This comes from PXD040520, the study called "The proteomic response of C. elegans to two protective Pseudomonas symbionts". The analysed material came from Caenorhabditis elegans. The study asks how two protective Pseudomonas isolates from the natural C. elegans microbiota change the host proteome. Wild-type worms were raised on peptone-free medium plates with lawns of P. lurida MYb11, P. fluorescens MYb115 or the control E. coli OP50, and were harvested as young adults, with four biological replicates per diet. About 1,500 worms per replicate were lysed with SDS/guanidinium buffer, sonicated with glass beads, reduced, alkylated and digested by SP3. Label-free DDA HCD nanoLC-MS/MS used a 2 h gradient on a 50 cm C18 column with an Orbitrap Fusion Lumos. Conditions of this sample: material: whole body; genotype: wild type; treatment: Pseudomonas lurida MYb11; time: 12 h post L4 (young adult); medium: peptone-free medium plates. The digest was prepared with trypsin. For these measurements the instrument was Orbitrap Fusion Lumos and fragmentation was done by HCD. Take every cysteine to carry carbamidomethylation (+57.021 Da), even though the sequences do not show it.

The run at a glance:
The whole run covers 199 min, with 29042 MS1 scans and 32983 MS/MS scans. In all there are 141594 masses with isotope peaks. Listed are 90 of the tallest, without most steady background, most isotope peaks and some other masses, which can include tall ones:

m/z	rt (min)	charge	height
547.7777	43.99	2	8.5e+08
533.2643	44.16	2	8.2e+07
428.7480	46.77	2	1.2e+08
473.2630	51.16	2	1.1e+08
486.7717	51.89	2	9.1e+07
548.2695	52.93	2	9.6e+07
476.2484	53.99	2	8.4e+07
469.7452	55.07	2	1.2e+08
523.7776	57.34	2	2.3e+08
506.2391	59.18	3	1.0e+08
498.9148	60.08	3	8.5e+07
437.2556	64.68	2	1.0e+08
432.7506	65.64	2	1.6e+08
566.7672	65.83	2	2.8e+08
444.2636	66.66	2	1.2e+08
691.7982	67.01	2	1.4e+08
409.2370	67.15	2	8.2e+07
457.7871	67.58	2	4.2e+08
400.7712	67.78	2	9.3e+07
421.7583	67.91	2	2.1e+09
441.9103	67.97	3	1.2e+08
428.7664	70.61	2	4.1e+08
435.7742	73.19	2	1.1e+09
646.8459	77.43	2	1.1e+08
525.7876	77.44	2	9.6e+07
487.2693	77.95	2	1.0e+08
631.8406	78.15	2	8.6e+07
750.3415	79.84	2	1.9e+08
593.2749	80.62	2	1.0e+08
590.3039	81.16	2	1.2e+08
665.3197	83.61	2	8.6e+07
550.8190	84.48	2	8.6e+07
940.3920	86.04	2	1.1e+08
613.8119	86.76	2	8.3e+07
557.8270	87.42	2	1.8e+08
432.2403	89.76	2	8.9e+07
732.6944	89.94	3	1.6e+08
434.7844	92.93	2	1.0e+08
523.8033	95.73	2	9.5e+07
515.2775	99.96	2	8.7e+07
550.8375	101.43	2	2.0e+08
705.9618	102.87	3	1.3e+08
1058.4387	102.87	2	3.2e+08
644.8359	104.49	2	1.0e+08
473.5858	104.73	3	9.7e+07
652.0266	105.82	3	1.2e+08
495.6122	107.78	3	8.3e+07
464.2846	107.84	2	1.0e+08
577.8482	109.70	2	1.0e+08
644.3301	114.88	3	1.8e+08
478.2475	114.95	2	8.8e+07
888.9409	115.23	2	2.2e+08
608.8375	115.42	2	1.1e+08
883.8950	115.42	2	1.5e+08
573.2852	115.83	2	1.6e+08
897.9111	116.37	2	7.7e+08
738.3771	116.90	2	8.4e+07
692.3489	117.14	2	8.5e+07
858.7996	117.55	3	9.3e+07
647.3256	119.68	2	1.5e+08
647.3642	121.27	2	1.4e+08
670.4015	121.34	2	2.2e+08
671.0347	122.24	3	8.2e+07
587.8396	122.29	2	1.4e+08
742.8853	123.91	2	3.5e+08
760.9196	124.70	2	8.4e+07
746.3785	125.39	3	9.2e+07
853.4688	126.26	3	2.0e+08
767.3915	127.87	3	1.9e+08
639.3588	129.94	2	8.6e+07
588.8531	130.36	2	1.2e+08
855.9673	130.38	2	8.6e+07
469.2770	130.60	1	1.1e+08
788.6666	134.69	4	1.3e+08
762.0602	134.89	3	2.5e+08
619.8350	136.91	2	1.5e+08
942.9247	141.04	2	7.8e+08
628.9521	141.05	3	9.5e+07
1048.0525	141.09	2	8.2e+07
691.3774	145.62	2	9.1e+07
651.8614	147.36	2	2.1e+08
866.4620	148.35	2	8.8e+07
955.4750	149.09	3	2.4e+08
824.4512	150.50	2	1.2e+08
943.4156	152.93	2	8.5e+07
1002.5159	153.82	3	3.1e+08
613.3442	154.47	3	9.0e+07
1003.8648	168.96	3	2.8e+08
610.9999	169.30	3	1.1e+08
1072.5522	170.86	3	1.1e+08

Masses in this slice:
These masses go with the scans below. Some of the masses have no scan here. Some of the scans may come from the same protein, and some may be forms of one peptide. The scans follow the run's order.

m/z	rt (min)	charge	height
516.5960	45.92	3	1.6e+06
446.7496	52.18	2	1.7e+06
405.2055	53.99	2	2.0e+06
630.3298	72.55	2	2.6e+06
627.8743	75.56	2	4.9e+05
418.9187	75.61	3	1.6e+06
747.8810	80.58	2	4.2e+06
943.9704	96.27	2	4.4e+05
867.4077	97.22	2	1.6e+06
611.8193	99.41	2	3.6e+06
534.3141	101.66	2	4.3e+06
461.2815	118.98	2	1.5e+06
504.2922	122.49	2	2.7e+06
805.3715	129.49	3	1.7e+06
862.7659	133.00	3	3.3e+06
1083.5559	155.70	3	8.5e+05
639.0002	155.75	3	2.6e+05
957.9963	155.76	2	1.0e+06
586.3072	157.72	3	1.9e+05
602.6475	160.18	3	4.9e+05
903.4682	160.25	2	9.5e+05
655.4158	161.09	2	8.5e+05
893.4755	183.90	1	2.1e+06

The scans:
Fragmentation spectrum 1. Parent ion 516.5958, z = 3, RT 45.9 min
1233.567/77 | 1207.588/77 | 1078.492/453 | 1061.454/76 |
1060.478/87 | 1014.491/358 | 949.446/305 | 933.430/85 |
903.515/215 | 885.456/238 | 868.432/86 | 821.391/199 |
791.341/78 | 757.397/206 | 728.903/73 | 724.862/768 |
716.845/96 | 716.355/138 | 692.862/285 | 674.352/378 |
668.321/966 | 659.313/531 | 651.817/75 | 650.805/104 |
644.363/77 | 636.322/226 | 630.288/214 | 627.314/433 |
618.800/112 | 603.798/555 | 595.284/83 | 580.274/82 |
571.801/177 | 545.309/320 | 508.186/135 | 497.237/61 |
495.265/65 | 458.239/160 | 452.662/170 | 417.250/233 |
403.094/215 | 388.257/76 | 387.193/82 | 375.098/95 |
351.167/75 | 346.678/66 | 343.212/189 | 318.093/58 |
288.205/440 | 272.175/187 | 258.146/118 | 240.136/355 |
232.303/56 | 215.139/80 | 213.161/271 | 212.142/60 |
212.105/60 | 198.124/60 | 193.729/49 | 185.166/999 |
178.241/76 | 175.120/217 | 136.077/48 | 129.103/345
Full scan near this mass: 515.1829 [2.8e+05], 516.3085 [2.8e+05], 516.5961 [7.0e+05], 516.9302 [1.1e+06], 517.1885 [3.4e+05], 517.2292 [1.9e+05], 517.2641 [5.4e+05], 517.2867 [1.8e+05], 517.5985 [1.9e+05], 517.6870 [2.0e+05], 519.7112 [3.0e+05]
Ion assignments:
175.120	y1
288.205	y2
417.250	y3
545.309	y4
674.352	y5
821.391	y6
949.446	y7
1078.492	y8
603.798	y9 2+
668.321	y10 2+
724.862	y11 2+
213.161	b2
885.456	y7-CH4SO
1014.491	y8-CH4SO
1060.478	y8-H2O
571.801	y9-CH4SO 2+
595.284	y9-NH3 2+
636.322	y10-CH4SO 2+
659.313	y10-H2O 2+
692.862	y11-CH4SO 2+
716.355	y11-NH3 2+
185.166	a2
495.265	precursor-CH4SO 3+
240.136	internal-EK-H2O
258.146	internal-EK
387.193	internal-EKE
Putative peptide: VLEKEQM(ox)EQELR [99%]
From: Troponin T (tnt-2, Q7Z072)

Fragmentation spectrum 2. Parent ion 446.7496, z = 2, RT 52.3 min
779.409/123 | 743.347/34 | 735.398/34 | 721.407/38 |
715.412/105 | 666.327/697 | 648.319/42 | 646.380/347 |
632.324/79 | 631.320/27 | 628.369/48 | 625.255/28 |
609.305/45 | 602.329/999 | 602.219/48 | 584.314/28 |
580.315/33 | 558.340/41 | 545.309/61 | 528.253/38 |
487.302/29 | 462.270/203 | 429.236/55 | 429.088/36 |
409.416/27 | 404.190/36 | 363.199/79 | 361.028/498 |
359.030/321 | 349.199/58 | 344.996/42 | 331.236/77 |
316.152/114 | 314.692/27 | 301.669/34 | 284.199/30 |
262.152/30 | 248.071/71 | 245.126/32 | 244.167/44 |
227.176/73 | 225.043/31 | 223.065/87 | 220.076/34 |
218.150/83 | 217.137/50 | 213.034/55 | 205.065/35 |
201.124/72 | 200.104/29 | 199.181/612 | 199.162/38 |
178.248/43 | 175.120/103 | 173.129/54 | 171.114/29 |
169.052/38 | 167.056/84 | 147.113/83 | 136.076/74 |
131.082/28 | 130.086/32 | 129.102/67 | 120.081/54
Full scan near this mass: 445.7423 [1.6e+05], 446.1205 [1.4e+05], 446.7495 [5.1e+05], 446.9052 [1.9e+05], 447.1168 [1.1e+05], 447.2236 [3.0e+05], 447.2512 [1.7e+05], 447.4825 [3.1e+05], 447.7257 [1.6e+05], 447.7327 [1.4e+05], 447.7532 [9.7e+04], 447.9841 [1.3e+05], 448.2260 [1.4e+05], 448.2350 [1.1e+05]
Ion assignments:
175.120	y1
262.152	y2
363.199	y3
462.270	y4
609.305	y5
666.327	y6
779.409	y7
227.176	b2
284.199	b3
245.126	y2-NH3
545.309	y5-CH4SO
602.329	y6-CH4SO
648.319	y6-H2O
715.412	y7-CH4SO
199.181	a2
Putative peptide: LIGM(ox)VTSR [99%]
From: Inosine-5'-monophosphate dehydrogenase (T22D1.3, Q9GZH3)

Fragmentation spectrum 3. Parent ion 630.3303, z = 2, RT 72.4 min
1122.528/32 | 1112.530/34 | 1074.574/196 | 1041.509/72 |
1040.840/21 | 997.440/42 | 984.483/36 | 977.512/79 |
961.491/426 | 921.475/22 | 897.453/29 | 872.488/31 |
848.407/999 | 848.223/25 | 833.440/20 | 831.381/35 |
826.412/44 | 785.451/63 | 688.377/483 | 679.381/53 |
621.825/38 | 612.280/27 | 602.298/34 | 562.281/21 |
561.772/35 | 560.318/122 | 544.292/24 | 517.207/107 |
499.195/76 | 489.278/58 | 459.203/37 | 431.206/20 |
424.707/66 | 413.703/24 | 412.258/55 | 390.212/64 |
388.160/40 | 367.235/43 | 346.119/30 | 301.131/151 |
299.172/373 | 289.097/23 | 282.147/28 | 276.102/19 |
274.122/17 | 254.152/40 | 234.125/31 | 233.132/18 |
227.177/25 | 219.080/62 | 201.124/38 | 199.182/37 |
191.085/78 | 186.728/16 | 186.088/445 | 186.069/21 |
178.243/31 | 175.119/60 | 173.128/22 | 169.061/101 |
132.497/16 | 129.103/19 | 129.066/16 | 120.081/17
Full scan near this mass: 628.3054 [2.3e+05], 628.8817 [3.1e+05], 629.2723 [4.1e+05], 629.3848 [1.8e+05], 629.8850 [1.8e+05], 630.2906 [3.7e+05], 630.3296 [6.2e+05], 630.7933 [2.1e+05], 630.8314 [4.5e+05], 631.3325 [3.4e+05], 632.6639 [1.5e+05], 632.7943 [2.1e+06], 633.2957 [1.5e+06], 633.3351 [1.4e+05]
Ion assignments:
175.119	y1
390.212	y3
489.278	y4
560.318	y5
688.377	y7
848.407	y8
424.707	y8 2+
961.491	y9
1074.574	y10
186.088	b2
299.172	b3
412.258	b4
831.381	y8-NH3
169.061	b2-NH3
282.147	b3-NH3
612.280	b6-NH3
621.825	precursor-NH3 2+
129.066	internal-GA
199.182	internal-LL-CO
227.177	internal-LL
274.122	internal-LC
289.097	internal-CGA
Putative peptide: GQLLCGAAVNTR [99%]
From: Inosine-5'-monophosphate dehydrogenase (T22D1.3, Q9GZH3)

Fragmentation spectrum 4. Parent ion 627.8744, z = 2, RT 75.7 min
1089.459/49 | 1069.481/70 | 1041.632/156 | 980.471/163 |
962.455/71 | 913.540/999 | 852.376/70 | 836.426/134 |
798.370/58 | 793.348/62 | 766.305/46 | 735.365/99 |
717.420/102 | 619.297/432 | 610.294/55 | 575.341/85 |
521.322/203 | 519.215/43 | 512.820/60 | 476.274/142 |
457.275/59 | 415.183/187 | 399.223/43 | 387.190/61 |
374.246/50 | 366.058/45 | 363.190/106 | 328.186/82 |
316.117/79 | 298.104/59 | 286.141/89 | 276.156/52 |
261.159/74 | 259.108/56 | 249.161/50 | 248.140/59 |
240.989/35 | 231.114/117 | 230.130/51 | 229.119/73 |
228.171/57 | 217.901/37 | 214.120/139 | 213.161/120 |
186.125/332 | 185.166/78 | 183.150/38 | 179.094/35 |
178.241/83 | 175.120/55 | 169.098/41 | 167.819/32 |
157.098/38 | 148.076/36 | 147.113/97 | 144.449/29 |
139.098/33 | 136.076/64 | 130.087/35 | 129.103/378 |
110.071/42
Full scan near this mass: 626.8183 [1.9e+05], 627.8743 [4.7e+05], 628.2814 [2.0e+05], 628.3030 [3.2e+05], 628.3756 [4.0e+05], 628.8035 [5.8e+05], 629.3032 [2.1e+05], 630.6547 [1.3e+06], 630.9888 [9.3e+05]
Ion assignments:
147.113	y1
261.159	y3
374.246	y4
717.420	y7
913.540	y9
457.275	y9 2+
1041.632	y10
521.322	y10 2+
214.120	b2
129.103	y1-H2O
130.087	y1-NH3
186.125	a2
Putative peptide: NVKPVTLELGGK [99%]
From: Aldehyde dehydrogenase domain-containing protein (alh-12, Q7Z1Q3)
Looks chimeric with: QFGSTCVLSEK (2+), giving y2 276.156, y3 363.190, y4 476.274, y5 575.341, y7 836.426

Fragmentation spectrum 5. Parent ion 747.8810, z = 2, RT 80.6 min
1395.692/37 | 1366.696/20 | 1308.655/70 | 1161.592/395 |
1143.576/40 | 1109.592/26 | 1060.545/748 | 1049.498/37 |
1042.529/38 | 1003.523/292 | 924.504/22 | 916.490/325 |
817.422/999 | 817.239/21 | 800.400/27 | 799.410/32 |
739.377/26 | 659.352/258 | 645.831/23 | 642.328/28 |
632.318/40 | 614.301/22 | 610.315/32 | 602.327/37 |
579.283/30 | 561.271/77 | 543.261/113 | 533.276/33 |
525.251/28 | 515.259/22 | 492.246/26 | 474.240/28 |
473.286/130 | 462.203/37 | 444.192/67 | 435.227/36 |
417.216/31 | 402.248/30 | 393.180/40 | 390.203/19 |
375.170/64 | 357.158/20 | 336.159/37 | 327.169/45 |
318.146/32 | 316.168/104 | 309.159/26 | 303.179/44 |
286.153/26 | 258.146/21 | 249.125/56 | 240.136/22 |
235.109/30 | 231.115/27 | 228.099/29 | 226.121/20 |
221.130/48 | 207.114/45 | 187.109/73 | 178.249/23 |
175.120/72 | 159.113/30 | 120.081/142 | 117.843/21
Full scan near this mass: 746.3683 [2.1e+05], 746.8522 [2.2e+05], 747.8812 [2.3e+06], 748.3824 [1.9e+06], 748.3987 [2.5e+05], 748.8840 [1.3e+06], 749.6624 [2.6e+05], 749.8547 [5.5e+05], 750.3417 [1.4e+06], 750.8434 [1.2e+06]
Ion assignments:
175.120	y1
303.179	y2
402.248	y3
473.286	y4
602.327	y5
659.352	y6
817.422	y8
916.490	y9
1003.523	y10
1060.545	y11
1161.592	y12
1308.655	y13
1395.692	y14
187.109	b2
435.227	b4
492.246	b5
579.283	b6
286.153	y2-NH3
642.328	y6-NH3
799.410	y8-H2O
800.400	y8-NH3
1042.529	y11-H2O
1143.576	y12-H2O
645.831	y13-H2O 2+
316.168	b3-H2O
417.216	b4-H2O
474.240	b5-H2O
561.271	b6-H2O
159.113	a2
739.377	precursor-NH3 2+
207.114	internal-SF-CO
221.130	internal-FT-CO
231.115	internal-FT-H2O
235.109	internal-SF
240.136	internal-SVA-H2O
249.125	internal-FT
258.146	internal-SVA
318.146	internal-SFT-H2O
336.159	internal-SFT
393.180	internal-SFTG
120.081	immonium F
Putative peptide: VSFTGSVASGEAVQR [99%]
From: Aldehyde dehydrogenase domain-containing protein (alh-12, Q7Z1Q3)

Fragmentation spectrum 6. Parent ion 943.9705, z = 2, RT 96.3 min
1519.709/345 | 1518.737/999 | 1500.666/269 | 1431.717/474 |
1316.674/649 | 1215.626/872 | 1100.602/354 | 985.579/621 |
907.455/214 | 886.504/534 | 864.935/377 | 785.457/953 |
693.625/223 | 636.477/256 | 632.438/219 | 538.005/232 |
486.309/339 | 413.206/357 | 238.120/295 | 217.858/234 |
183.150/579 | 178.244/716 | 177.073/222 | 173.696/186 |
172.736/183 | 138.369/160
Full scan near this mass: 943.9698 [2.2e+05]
Ion assignments:
486.309	y4
785.457	y7
886.504	y8
985.579	y9
1100.602	y10
1215.626	y11
1316.674	y12
1431.717	y13
1518.737	y14
864.935	y16 2+
238.120	b3-H2O
413.206	internal-PISD
Putative peptide: GTPISDTN(deam)DVTPTTPITR [99%]
From: Inosine-5'-monophosphate dehydrogenase (T22D1.3, Q9GZH3)

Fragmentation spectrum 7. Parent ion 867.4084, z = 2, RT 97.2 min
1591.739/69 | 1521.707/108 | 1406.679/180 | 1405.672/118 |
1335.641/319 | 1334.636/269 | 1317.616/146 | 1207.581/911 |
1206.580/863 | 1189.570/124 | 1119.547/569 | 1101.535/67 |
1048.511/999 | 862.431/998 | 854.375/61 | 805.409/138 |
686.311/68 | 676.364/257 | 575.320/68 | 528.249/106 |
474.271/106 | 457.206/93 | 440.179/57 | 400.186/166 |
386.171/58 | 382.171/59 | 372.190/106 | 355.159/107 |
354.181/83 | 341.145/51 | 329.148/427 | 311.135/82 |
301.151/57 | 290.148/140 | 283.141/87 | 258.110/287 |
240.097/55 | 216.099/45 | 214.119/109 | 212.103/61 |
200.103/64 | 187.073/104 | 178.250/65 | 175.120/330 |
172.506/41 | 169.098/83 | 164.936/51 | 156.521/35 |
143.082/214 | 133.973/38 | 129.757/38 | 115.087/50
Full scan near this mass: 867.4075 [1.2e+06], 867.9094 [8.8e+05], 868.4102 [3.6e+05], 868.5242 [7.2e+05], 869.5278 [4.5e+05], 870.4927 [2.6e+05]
Ion assignments:
175.120	y1
290.148	y2
474.271	y4
575.320	y5
676.364	y6
805.409	y7
862.431	y8
1048.511	y9
1119.547	y10
1206.580	y11
1334.636	y12
1405.672	y13
1591.739	y15
143.082	b2
214.119	b3
329.148	b4
400.186	b5
528.249	b6
686.311	b8
1101.535	y10-H2O
1189.570	y11-NH3
1317.616	y12-NH3
311.135	b4-H2O
382.171	b5-H2O
854.375	b9-H2O
115.087	a2
301.151	a4
372.190	a5
187.073	internal-AD
200.103	internal-AQ
216.099	internal-QS
258.110	internal-AAD
386.171	internal-ADAQ
1207.581	y11 iso1
1335.641	y12 iso1
1406.679	y13 iso1
Putative peptide: AAADAQSAWGETTALDR [99%]
From: Aldehyde dehydrogenase domain-containing protein (alh-12, Q7Z1Q3)

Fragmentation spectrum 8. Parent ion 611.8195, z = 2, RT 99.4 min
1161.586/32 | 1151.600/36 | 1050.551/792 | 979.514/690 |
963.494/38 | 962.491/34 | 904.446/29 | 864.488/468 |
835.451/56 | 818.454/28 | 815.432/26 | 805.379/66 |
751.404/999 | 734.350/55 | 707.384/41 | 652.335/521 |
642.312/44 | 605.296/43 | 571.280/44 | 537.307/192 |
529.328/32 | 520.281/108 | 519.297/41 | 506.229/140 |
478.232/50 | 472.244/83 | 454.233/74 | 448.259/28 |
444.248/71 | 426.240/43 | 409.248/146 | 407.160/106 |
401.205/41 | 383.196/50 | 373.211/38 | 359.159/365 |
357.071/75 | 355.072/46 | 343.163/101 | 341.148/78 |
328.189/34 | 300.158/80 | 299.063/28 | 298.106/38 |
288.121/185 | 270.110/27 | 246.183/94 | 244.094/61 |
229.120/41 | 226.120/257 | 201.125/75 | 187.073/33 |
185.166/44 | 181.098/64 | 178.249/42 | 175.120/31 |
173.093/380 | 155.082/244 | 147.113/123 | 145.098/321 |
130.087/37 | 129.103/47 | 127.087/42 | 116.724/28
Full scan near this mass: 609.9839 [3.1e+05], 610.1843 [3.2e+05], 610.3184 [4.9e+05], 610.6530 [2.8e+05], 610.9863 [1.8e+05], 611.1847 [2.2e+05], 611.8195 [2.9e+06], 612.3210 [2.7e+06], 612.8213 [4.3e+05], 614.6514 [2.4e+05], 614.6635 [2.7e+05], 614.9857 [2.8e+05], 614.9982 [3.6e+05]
Ion assignments:
147.113	y1
246.183	y2
409.248	y3
537.307	y4
652.335	y5
751.404	y6
864.488	y7
979.514	y8
1050.551	y9
1151.600	y10
173.093	b2
359.159	b4
472.244	b5
129.103	y1-H2O
130.087	y1-NH3
519.297	y4-H2O
520.281	y4-NH3
962.491	y8-NH3
155.082	b2-H2O
226.120	b3-H2O
341.148	b4-H2O
454.233	b5-H2O
145.098	a2
444.248	a5
187.073	internal-AD
201.125	internal-DI-CO
229.120	internal-DI
244.094	internal-DQ
270.110	internal-TAD-H2O
288.121	internal-TAD
300.158	internal-ADI
328.189	internal-DIV
343.163	internal-VDQ
401.205	internal-TADI
407.160	internal-DQY
506.229	internal-VDQY
963.494	y8-NH3 iso1
Putative peptide: ATADIVDQYVK [99%]
From: Aldehyde dehydrogenase domain-containing protein (alh-12, Q7Z1Q3)

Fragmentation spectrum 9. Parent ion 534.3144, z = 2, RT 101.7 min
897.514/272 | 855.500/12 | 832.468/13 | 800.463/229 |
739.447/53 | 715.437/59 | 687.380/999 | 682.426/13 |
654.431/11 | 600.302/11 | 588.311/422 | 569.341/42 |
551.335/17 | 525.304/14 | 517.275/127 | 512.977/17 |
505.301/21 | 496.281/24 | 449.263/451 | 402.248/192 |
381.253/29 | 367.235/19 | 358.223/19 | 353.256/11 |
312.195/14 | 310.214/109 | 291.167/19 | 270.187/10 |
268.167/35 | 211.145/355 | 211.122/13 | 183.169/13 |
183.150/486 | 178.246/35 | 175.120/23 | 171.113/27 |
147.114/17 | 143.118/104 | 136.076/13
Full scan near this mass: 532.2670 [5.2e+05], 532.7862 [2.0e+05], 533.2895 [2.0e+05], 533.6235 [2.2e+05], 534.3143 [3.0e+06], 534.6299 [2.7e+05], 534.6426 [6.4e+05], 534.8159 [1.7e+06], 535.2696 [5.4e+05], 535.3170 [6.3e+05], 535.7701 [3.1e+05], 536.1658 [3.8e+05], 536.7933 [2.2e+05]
Ion assignments:
175.120	y1
402.248	y4
517.275	y5
588.311	y6
687.380	y7
800.463	y8
897.514	y9
449.263	y9 2+
171.113	b2
268.167	b3
381.253	b4
143.118	a2
353.256	a4
183.150	internal-IP-CO
211.145	internal-IP
310.214	internal-PIV
496.281	internal-PIVAD
Putative peptide: GIPIVADGGIR [99%]
From: Inosine-5'-monophosphate dehydrogenase (T22D1.3, Q9GZH3)

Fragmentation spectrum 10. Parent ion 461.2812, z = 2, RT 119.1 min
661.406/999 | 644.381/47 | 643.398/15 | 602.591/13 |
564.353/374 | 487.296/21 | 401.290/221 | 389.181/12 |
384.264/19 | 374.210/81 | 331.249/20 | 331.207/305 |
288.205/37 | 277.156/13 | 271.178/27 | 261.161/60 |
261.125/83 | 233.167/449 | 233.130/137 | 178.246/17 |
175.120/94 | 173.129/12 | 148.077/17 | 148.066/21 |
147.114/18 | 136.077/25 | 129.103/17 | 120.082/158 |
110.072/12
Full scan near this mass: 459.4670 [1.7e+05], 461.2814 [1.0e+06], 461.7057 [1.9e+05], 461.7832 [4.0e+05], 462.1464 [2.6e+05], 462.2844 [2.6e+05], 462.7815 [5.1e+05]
Ion assignments:
175.120	y1
288.205	y2
401.290	y3
564.353	y4
661.406	y5
331.207	y5 2+
261.161	b2
271.178	y2-NH3
384.264	y3-NH3
644.381	y5-NH3
233.167	a2
233.130	internal-PY-CO
261.125	internal-PY
277.156	internal-YL
374.210	internal-IPY
487.296	internal-IPYL
120.082	immonium F
136.077	immonium Y
Putative peptide: FIPYLIR [99%]
From: Inosine-5'-monophosphate dehydrogenase (T22D1.3, Q9GZH3)

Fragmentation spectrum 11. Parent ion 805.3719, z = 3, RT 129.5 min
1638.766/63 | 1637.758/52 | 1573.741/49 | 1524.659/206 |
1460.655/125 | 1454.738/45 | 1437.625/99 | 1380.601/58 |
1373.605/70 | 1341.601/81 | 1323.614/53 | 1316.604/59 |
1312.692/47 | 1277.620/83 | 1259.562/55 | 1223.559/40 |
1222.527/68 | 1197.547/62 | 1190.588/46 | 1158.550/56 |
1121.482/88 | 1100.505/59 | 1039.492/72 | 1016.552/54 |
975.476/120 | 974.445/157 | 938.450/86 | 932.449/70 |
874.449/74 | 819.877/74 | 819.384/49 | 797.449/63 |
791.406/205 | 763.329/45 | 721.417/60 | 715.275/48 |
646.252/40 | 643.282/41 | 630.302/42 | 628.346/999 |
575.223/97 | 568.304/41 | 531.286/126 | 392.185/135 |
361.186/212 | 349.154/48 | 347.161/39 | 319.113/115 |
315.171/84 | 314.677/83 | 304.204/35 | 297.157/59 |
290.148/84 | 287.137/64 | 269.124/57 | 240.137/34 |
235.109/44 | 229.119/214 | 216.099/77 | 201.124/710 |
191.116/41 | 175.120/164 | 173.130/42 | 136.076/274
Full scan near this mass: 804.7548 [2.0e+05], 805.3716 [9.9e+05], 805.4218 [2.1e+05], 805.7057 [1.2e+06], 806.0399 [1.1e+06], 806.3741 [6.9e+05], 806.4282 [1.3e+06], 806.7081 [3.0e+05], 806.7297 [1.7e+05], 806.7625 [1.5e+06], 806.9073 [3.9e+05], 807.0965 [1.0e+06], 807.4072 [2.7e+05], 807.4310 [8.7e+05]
Ion assignments: no ion series assigned
Putative peptide: unknown

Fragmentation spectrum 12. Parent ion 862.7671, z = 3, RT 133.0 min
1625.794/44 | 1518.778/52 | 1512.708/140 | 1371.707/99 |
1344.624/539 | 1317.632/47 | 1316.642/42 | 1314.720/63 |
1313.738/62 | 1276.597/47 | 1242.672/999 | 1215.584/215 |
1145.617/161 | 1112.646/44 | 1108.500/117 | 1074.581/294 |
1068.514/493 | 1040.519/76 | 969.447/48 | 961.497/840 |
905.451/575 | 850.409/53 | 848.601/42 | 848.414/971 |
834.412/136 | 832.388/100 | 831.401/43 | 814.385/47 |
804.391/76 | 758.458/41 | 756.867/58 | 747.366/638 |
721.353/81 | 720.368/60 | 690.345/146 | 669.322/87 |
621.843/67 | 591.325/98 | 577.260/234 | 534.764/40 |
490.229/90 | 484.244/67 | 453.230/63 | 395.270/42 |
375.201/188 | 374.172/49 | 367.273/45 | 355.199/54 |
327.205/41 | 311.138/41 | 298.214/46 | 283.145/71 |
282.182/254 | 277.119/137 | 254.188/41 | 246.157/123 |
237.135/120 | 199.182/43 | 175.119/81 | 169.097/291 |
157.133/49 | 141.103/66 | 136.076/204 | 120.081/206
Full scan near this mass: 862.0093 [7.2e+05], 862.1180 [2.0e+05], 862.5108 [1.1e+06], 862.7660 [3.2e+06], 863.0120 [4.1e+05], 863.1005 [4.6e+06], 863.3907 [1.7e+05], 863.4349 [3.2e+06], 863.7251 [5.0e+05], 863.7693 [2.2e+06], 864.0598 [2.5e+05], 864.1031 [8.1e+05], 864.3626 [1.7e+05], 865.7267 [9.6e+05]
Ion assignments:
175.119	y1
246.157	y2
375.201	y3
490.229	y4
577.260	y5
690.345	y6
747.366	y7
848.414	y8
961.497	y9
1074.581	y10
1145.617	y11
1242.672	y12
621.843	y12 2+
1371.707	y13
1518.778	y14
237.135	b2
591.325	b6
720.368	b7
834.412	b9
905.451	b10
453.230	b10 2+
1068.514	b11
534.764	b11 2+
1215.584	b12
1344.624	b13
721.353	b14 2+
1512.708	b15
756.867	b15 2+
1625.794	b16
804.391	b16-H2O 2+
1040.519	a11
141.103	internal-PA-CO
169.097	internal-PA
277.119	internal-FE
282.182	internal-PAI
283.145	internal-YF-CO
298.214	internal-AII
311.138	internal-YF
355.199	internal-PTGV
374.172	internal-FEP
484.244	internal-PTGVE
120.081	immonium F
136.076	immonium Y
Putative peptide: VHPTGVEGGAYFEPAIITGLSDEAR [99%]
From: Aldehyde dehydrogenase domain-containing protein (alh-12, Q7Z1Q3)

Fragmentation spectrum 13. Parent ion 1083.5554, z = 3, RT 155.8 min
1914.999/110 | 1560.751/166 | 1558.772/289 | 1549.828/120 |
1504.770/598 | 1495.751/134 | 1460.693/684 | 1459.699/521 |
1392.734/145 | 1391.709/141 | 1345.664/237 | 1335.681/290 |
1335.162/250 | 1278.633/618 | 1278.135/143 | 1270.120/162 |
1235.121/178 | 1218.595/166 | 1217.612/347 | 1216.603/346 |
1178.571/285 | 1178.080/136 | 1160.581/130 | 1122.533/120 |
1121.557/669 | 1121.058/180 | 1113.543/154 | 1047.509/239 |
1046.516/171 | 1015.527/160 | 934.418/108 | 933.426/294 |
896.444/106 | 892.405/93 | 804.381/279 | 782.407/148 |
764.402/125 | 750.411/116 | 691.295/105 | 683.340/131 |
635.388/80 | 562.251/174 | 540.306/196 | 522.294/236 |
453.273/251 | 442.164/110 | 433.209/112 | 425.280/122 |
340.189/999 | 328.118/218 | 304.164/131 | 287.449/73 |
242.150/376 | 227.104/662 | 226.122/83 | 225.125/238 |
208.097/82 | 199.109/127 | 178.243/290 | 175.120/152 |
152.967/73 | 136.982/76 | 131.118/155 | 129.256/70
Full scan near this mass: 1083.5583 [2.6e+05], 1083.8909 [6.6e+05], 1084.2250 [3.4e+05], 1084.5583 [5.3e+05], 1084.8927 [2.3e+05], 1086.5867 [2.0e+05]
Ion assignments:
175.120	y1
304.164	y2
433.209	y3
562.251	y4
691.295	y5
804.381	y6
933.426	y7
1046.516	y8
1216.603	y10
1345.664	y11
1459.699	y12
1558.772	y13
1121.058	y19 2+
1178.080	y20 2+
1278.135	y22 2+
242.150	b2
1335.681	b12
1495.751	y26-NH3 2+
225.125	b2-NH3
328.118	internal-PDD
340.189	internal-PEL
442.164	internal-NPDD
453.273	internal-PELI
540.306	internal-PELIS
683.340	internal-PDDINK
1217.612	y10 iso1
1460.693	y12 iso1
Putative peptide: IQPELISLNPDDINKVNEGLLELEEEER [99%]
From: WD repeat-containing protein 46 (wdr-46, Q19873)

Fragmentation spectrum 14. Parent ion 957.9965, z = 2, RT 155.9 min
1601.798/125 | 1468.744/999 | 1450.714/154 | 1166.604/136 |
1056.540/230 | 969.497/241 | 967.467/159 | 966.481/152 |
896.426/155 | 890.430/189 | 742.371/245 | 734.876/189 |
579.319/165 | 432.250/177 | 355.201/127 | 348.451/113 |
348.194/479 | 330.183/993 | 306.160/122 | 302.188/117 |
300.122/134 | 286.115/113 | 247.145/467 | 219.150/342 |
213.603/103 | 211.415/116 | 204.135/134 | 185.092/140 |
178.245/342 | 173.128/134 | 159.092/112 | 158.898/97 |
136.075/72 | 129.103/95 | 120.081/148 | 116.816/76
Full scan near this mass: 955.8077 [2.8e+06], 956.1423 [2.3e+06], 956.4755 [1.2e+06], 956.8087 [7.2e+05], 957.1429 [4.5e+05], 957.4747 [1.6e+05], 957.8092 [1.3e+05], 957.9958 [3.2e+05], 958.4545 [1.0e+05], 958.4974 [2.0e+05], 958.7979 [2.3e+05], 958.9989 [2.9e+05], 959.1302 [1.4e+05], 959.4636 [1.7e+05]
Ion assignments:
204.135	y2
432.250	y4
579.319	y5
742.371	y6
969.497	y9
1056.540	y10
1468.744	y14
734.876	y14 2+
247.145	b2
348.194	b3
129.103	y1-H2O
1450.714	y14-H2O
330.183	b3-H2O
219.150	a2
185.092	internal-PS
300.122	internal-PSD
120.081	immonium F
136.075	immonium Y
Putative peptide: VFTVPSDLSGGLYFLN(deam)GK [98%]
From: Aldehyde dehydrogenase domain-containing protein (alh-12, Q7Z1Q3)

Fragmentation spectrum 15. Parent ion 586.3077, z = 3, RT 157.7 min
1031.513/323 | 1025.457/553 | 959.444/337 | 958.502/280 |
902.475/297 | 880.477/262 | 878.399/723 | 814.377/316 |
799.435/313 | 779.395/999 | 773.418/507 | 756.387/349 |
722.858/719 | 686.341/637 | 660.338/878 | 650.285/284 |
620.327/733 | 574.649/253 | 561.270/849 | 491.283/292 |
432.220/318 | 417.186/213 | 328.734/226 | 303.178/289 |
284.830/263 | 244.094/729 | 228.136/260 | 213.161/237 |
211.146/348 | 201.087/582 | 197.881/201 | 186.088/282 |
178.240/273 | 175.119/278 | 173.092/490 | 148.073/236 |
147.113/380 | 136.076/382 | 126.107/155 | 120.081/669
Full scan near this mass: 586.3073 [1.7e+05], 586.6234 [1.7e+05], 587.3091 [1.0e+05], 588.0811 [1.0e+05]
Ion assignments:
175.119	y1
303.178	y2
432.220	y3
561.270	y4
660.338	y5
773.418	y6
958.502	y8
244.094	b2
686.341	b6
799.435	b7
756.387	y6-NH3
Putative peptide: DQVTELIGQLVEEQR [99%]
From: COP9 signalosome complex subunit 3 (csn-3, Q9N425)

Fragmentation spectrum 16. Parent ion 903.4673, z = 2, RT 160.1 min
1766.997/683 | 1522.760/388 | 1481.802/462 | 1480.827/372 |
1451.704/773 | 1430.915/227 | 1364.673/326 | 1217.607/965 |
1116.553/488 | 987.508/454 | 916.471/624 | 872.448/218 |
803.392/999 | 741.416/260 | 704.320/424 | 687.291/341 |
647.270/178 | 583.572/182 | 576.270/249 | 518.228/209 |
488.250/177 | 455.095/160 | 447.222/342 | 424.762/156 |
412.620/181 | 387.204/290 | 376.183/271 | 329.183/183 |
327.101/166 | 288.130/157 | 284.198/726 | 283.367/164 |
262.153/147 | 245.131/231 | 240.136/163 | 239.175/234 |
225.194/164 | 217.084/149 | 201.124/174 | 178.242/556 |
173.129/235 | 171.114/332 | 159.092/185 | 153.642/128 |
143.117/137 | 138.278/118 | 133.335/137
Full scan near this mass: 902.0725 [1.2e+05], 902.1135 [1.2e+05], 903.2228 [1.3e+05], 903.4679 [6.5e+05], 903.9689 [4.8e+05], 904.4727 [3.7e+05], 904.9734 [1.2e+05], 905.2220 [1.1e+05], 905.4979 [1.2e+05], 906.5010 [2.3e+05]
Ion assignments:
376.183	y3
447.222	y4
576.270	y5
704.320	y6
803.392	y7
916.471	y8
987.508	y9
1116.553	y10
1217.607	y11
1364.673	y12
1451.704	y13
1522.760	y14
171.114	b2
284.198	b3
687.291	y6-NH3
872.448	b9-H2O
143.117	a2
Putative peptide: GILASFTEAIVQEANDK [99%]
From: Aldehyde dehydrogenase domain-containing protein (alh-12, Q7Z1Q3)

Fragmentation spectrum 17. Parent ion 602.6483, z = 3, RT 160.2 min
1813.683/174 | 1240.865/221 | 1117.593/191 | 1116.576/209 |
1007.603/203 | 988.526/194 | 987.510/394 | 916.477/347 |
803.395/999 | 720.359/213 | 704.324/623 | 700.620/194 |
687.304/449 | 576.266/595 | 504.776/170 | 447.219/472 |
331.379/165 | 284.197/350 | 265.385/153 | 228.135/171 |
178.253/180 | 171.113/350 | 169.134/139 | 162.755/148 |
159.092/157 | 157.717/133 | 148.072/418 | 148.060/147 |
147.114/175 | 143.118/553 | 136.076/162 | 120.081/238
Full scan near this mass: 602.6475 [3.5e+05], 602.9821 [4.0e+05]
The same neutral mass as scan 16, in a different charge state and at about the same time. Shared peaks include that scan's b2, b3, y4, y5, y6, y7, y8 and y9.
Ion assignments:
147.114	y1
447.219	y4
576.266	y5
704.324	y6
803.395	y7
916.477	y8
987.510	y9
171.113	b2
284.197	b3
687.304	y6-NH3
143.118	a2
228.135	internal-VQ
120.081	immonium F
Putative peptide: GILASFTEAIVQEANDK [99%]
From: Aldehyde dehydrogenase domain-containing protein (alh-12, Q7Z1Q3)

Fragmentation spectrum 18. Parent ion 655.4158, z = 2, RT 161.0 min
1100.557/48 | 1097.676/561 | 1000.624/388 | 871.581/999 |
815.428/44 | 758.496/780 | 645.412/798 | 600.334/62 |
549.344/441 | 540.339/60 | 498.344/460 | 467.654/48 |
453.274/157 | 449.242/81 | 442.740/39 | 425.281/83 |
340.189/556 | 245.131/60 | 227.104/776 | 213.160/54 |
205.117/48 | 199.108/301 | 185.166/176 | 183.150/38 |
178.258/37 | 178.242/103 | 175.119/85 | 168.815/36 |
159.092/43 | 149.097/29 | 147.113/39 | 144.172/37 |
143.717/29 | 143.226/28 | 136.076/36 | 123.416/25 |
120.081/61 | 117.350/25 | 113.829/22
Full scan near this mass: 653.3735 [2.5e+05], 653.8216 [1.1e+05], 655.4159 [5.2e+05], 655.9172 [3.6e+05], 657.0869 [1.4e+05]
Ion assignments:
175.119	y1
498.344	y4
645.412	y5
758.496	y6
871.581	y7
1000.624	y8
1097.676	y9
549.344	y9 2+
213.160	b2
540.339	y9-H2O 2+
185.166	a2
199.108	internal-PE-CO
227.104	internal-PE
245.131	internal-FP
340.189	internal-PEI
453.274	internal-PEII
120.081	immonium F
Putative peptide: LVPEIIFPLLR [99%]
From: COP9 signalosome complex subunit 3 (csn-3, Q9N425)

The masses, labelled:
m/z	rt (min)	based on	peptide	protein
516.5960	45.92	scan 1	VLEKEQM(ox)EQELR	tnt-2
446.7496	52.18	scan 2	LIGM(ox)VTSR	T22D1.3
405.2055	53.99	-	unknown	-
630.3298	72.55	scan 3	GQLLCGAAVNTR	T22D1.3
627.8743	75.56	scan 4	NVKPVTLELGGK	alh-12
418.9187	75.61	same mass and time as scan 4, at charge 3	NVKPVTLELGGK	alh-12
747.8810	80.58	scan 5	VSFTGSVASGEAVQR	alh-12
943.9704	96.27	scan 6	GTPISDTN(deam)DVTPTTPITR	T22D1.3
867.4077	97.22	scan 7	AAADAQSAWGETTALDR	alh-12
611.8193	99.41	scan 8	ATADIVDQYVK	alh-12
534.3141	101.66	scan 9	GIPIVADGGIR	T22D1.3
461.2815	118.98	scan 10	FIPYLIR	T22D1.3
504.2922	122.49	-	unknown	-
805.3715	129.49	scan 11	unknown	-
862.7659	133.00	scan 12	VHPTGVEGGAYFEPAIITGLSDEAR	alh-12
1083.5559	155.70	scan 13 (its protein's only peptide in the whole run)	IQPELISLNPDDINKVNEGLLELEEEER	wdr-46 (rests on one peptide)
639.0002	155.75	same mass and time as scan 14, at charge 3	VFTVPSDLSGGLYFLN(deam)GK	alh-12
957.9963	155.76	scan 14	VFTVPSDLSGGLYFLN(deam)GK	alh-12
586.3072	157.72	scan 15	DQVTELIGQLVEEQR	csn-3
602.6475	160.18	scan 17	GILASFTEAIVQEANDK	alh-12
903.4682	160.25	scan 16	GILASFTEAIVQEANDK	alh-12
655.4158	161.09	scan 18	LVPEIIFPLLR	csn-3
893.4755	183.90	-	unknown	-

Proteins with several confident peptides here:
- Scans 2, 3, 6, 9 and 10: 5 peptides of Inosine-5'-monophosphate dehydrogenase (T22D1.3, Q9GZH3). These scans cover residues 157-164, 178-195, 260-271, 376-386 and 476-482 of its 534 residues.
- Scans 4, 5, 7, 8, 12, 14, 16 and 17: 7 peptides of Aldehyde dehydrogenase domain-containing protein (alh-12, Q7Z1Q3). These scans cover residues 2-19, 46-73, 232-246, 252-263, 304-320 and 366-390 of its 499 residues.
- Scans 15 and 18: 2 peptides of COP9 signalosome complex subunit 3 (csn-3, Q9N425). These scans cover residues 130-140 and 412-426 of its 501 residues.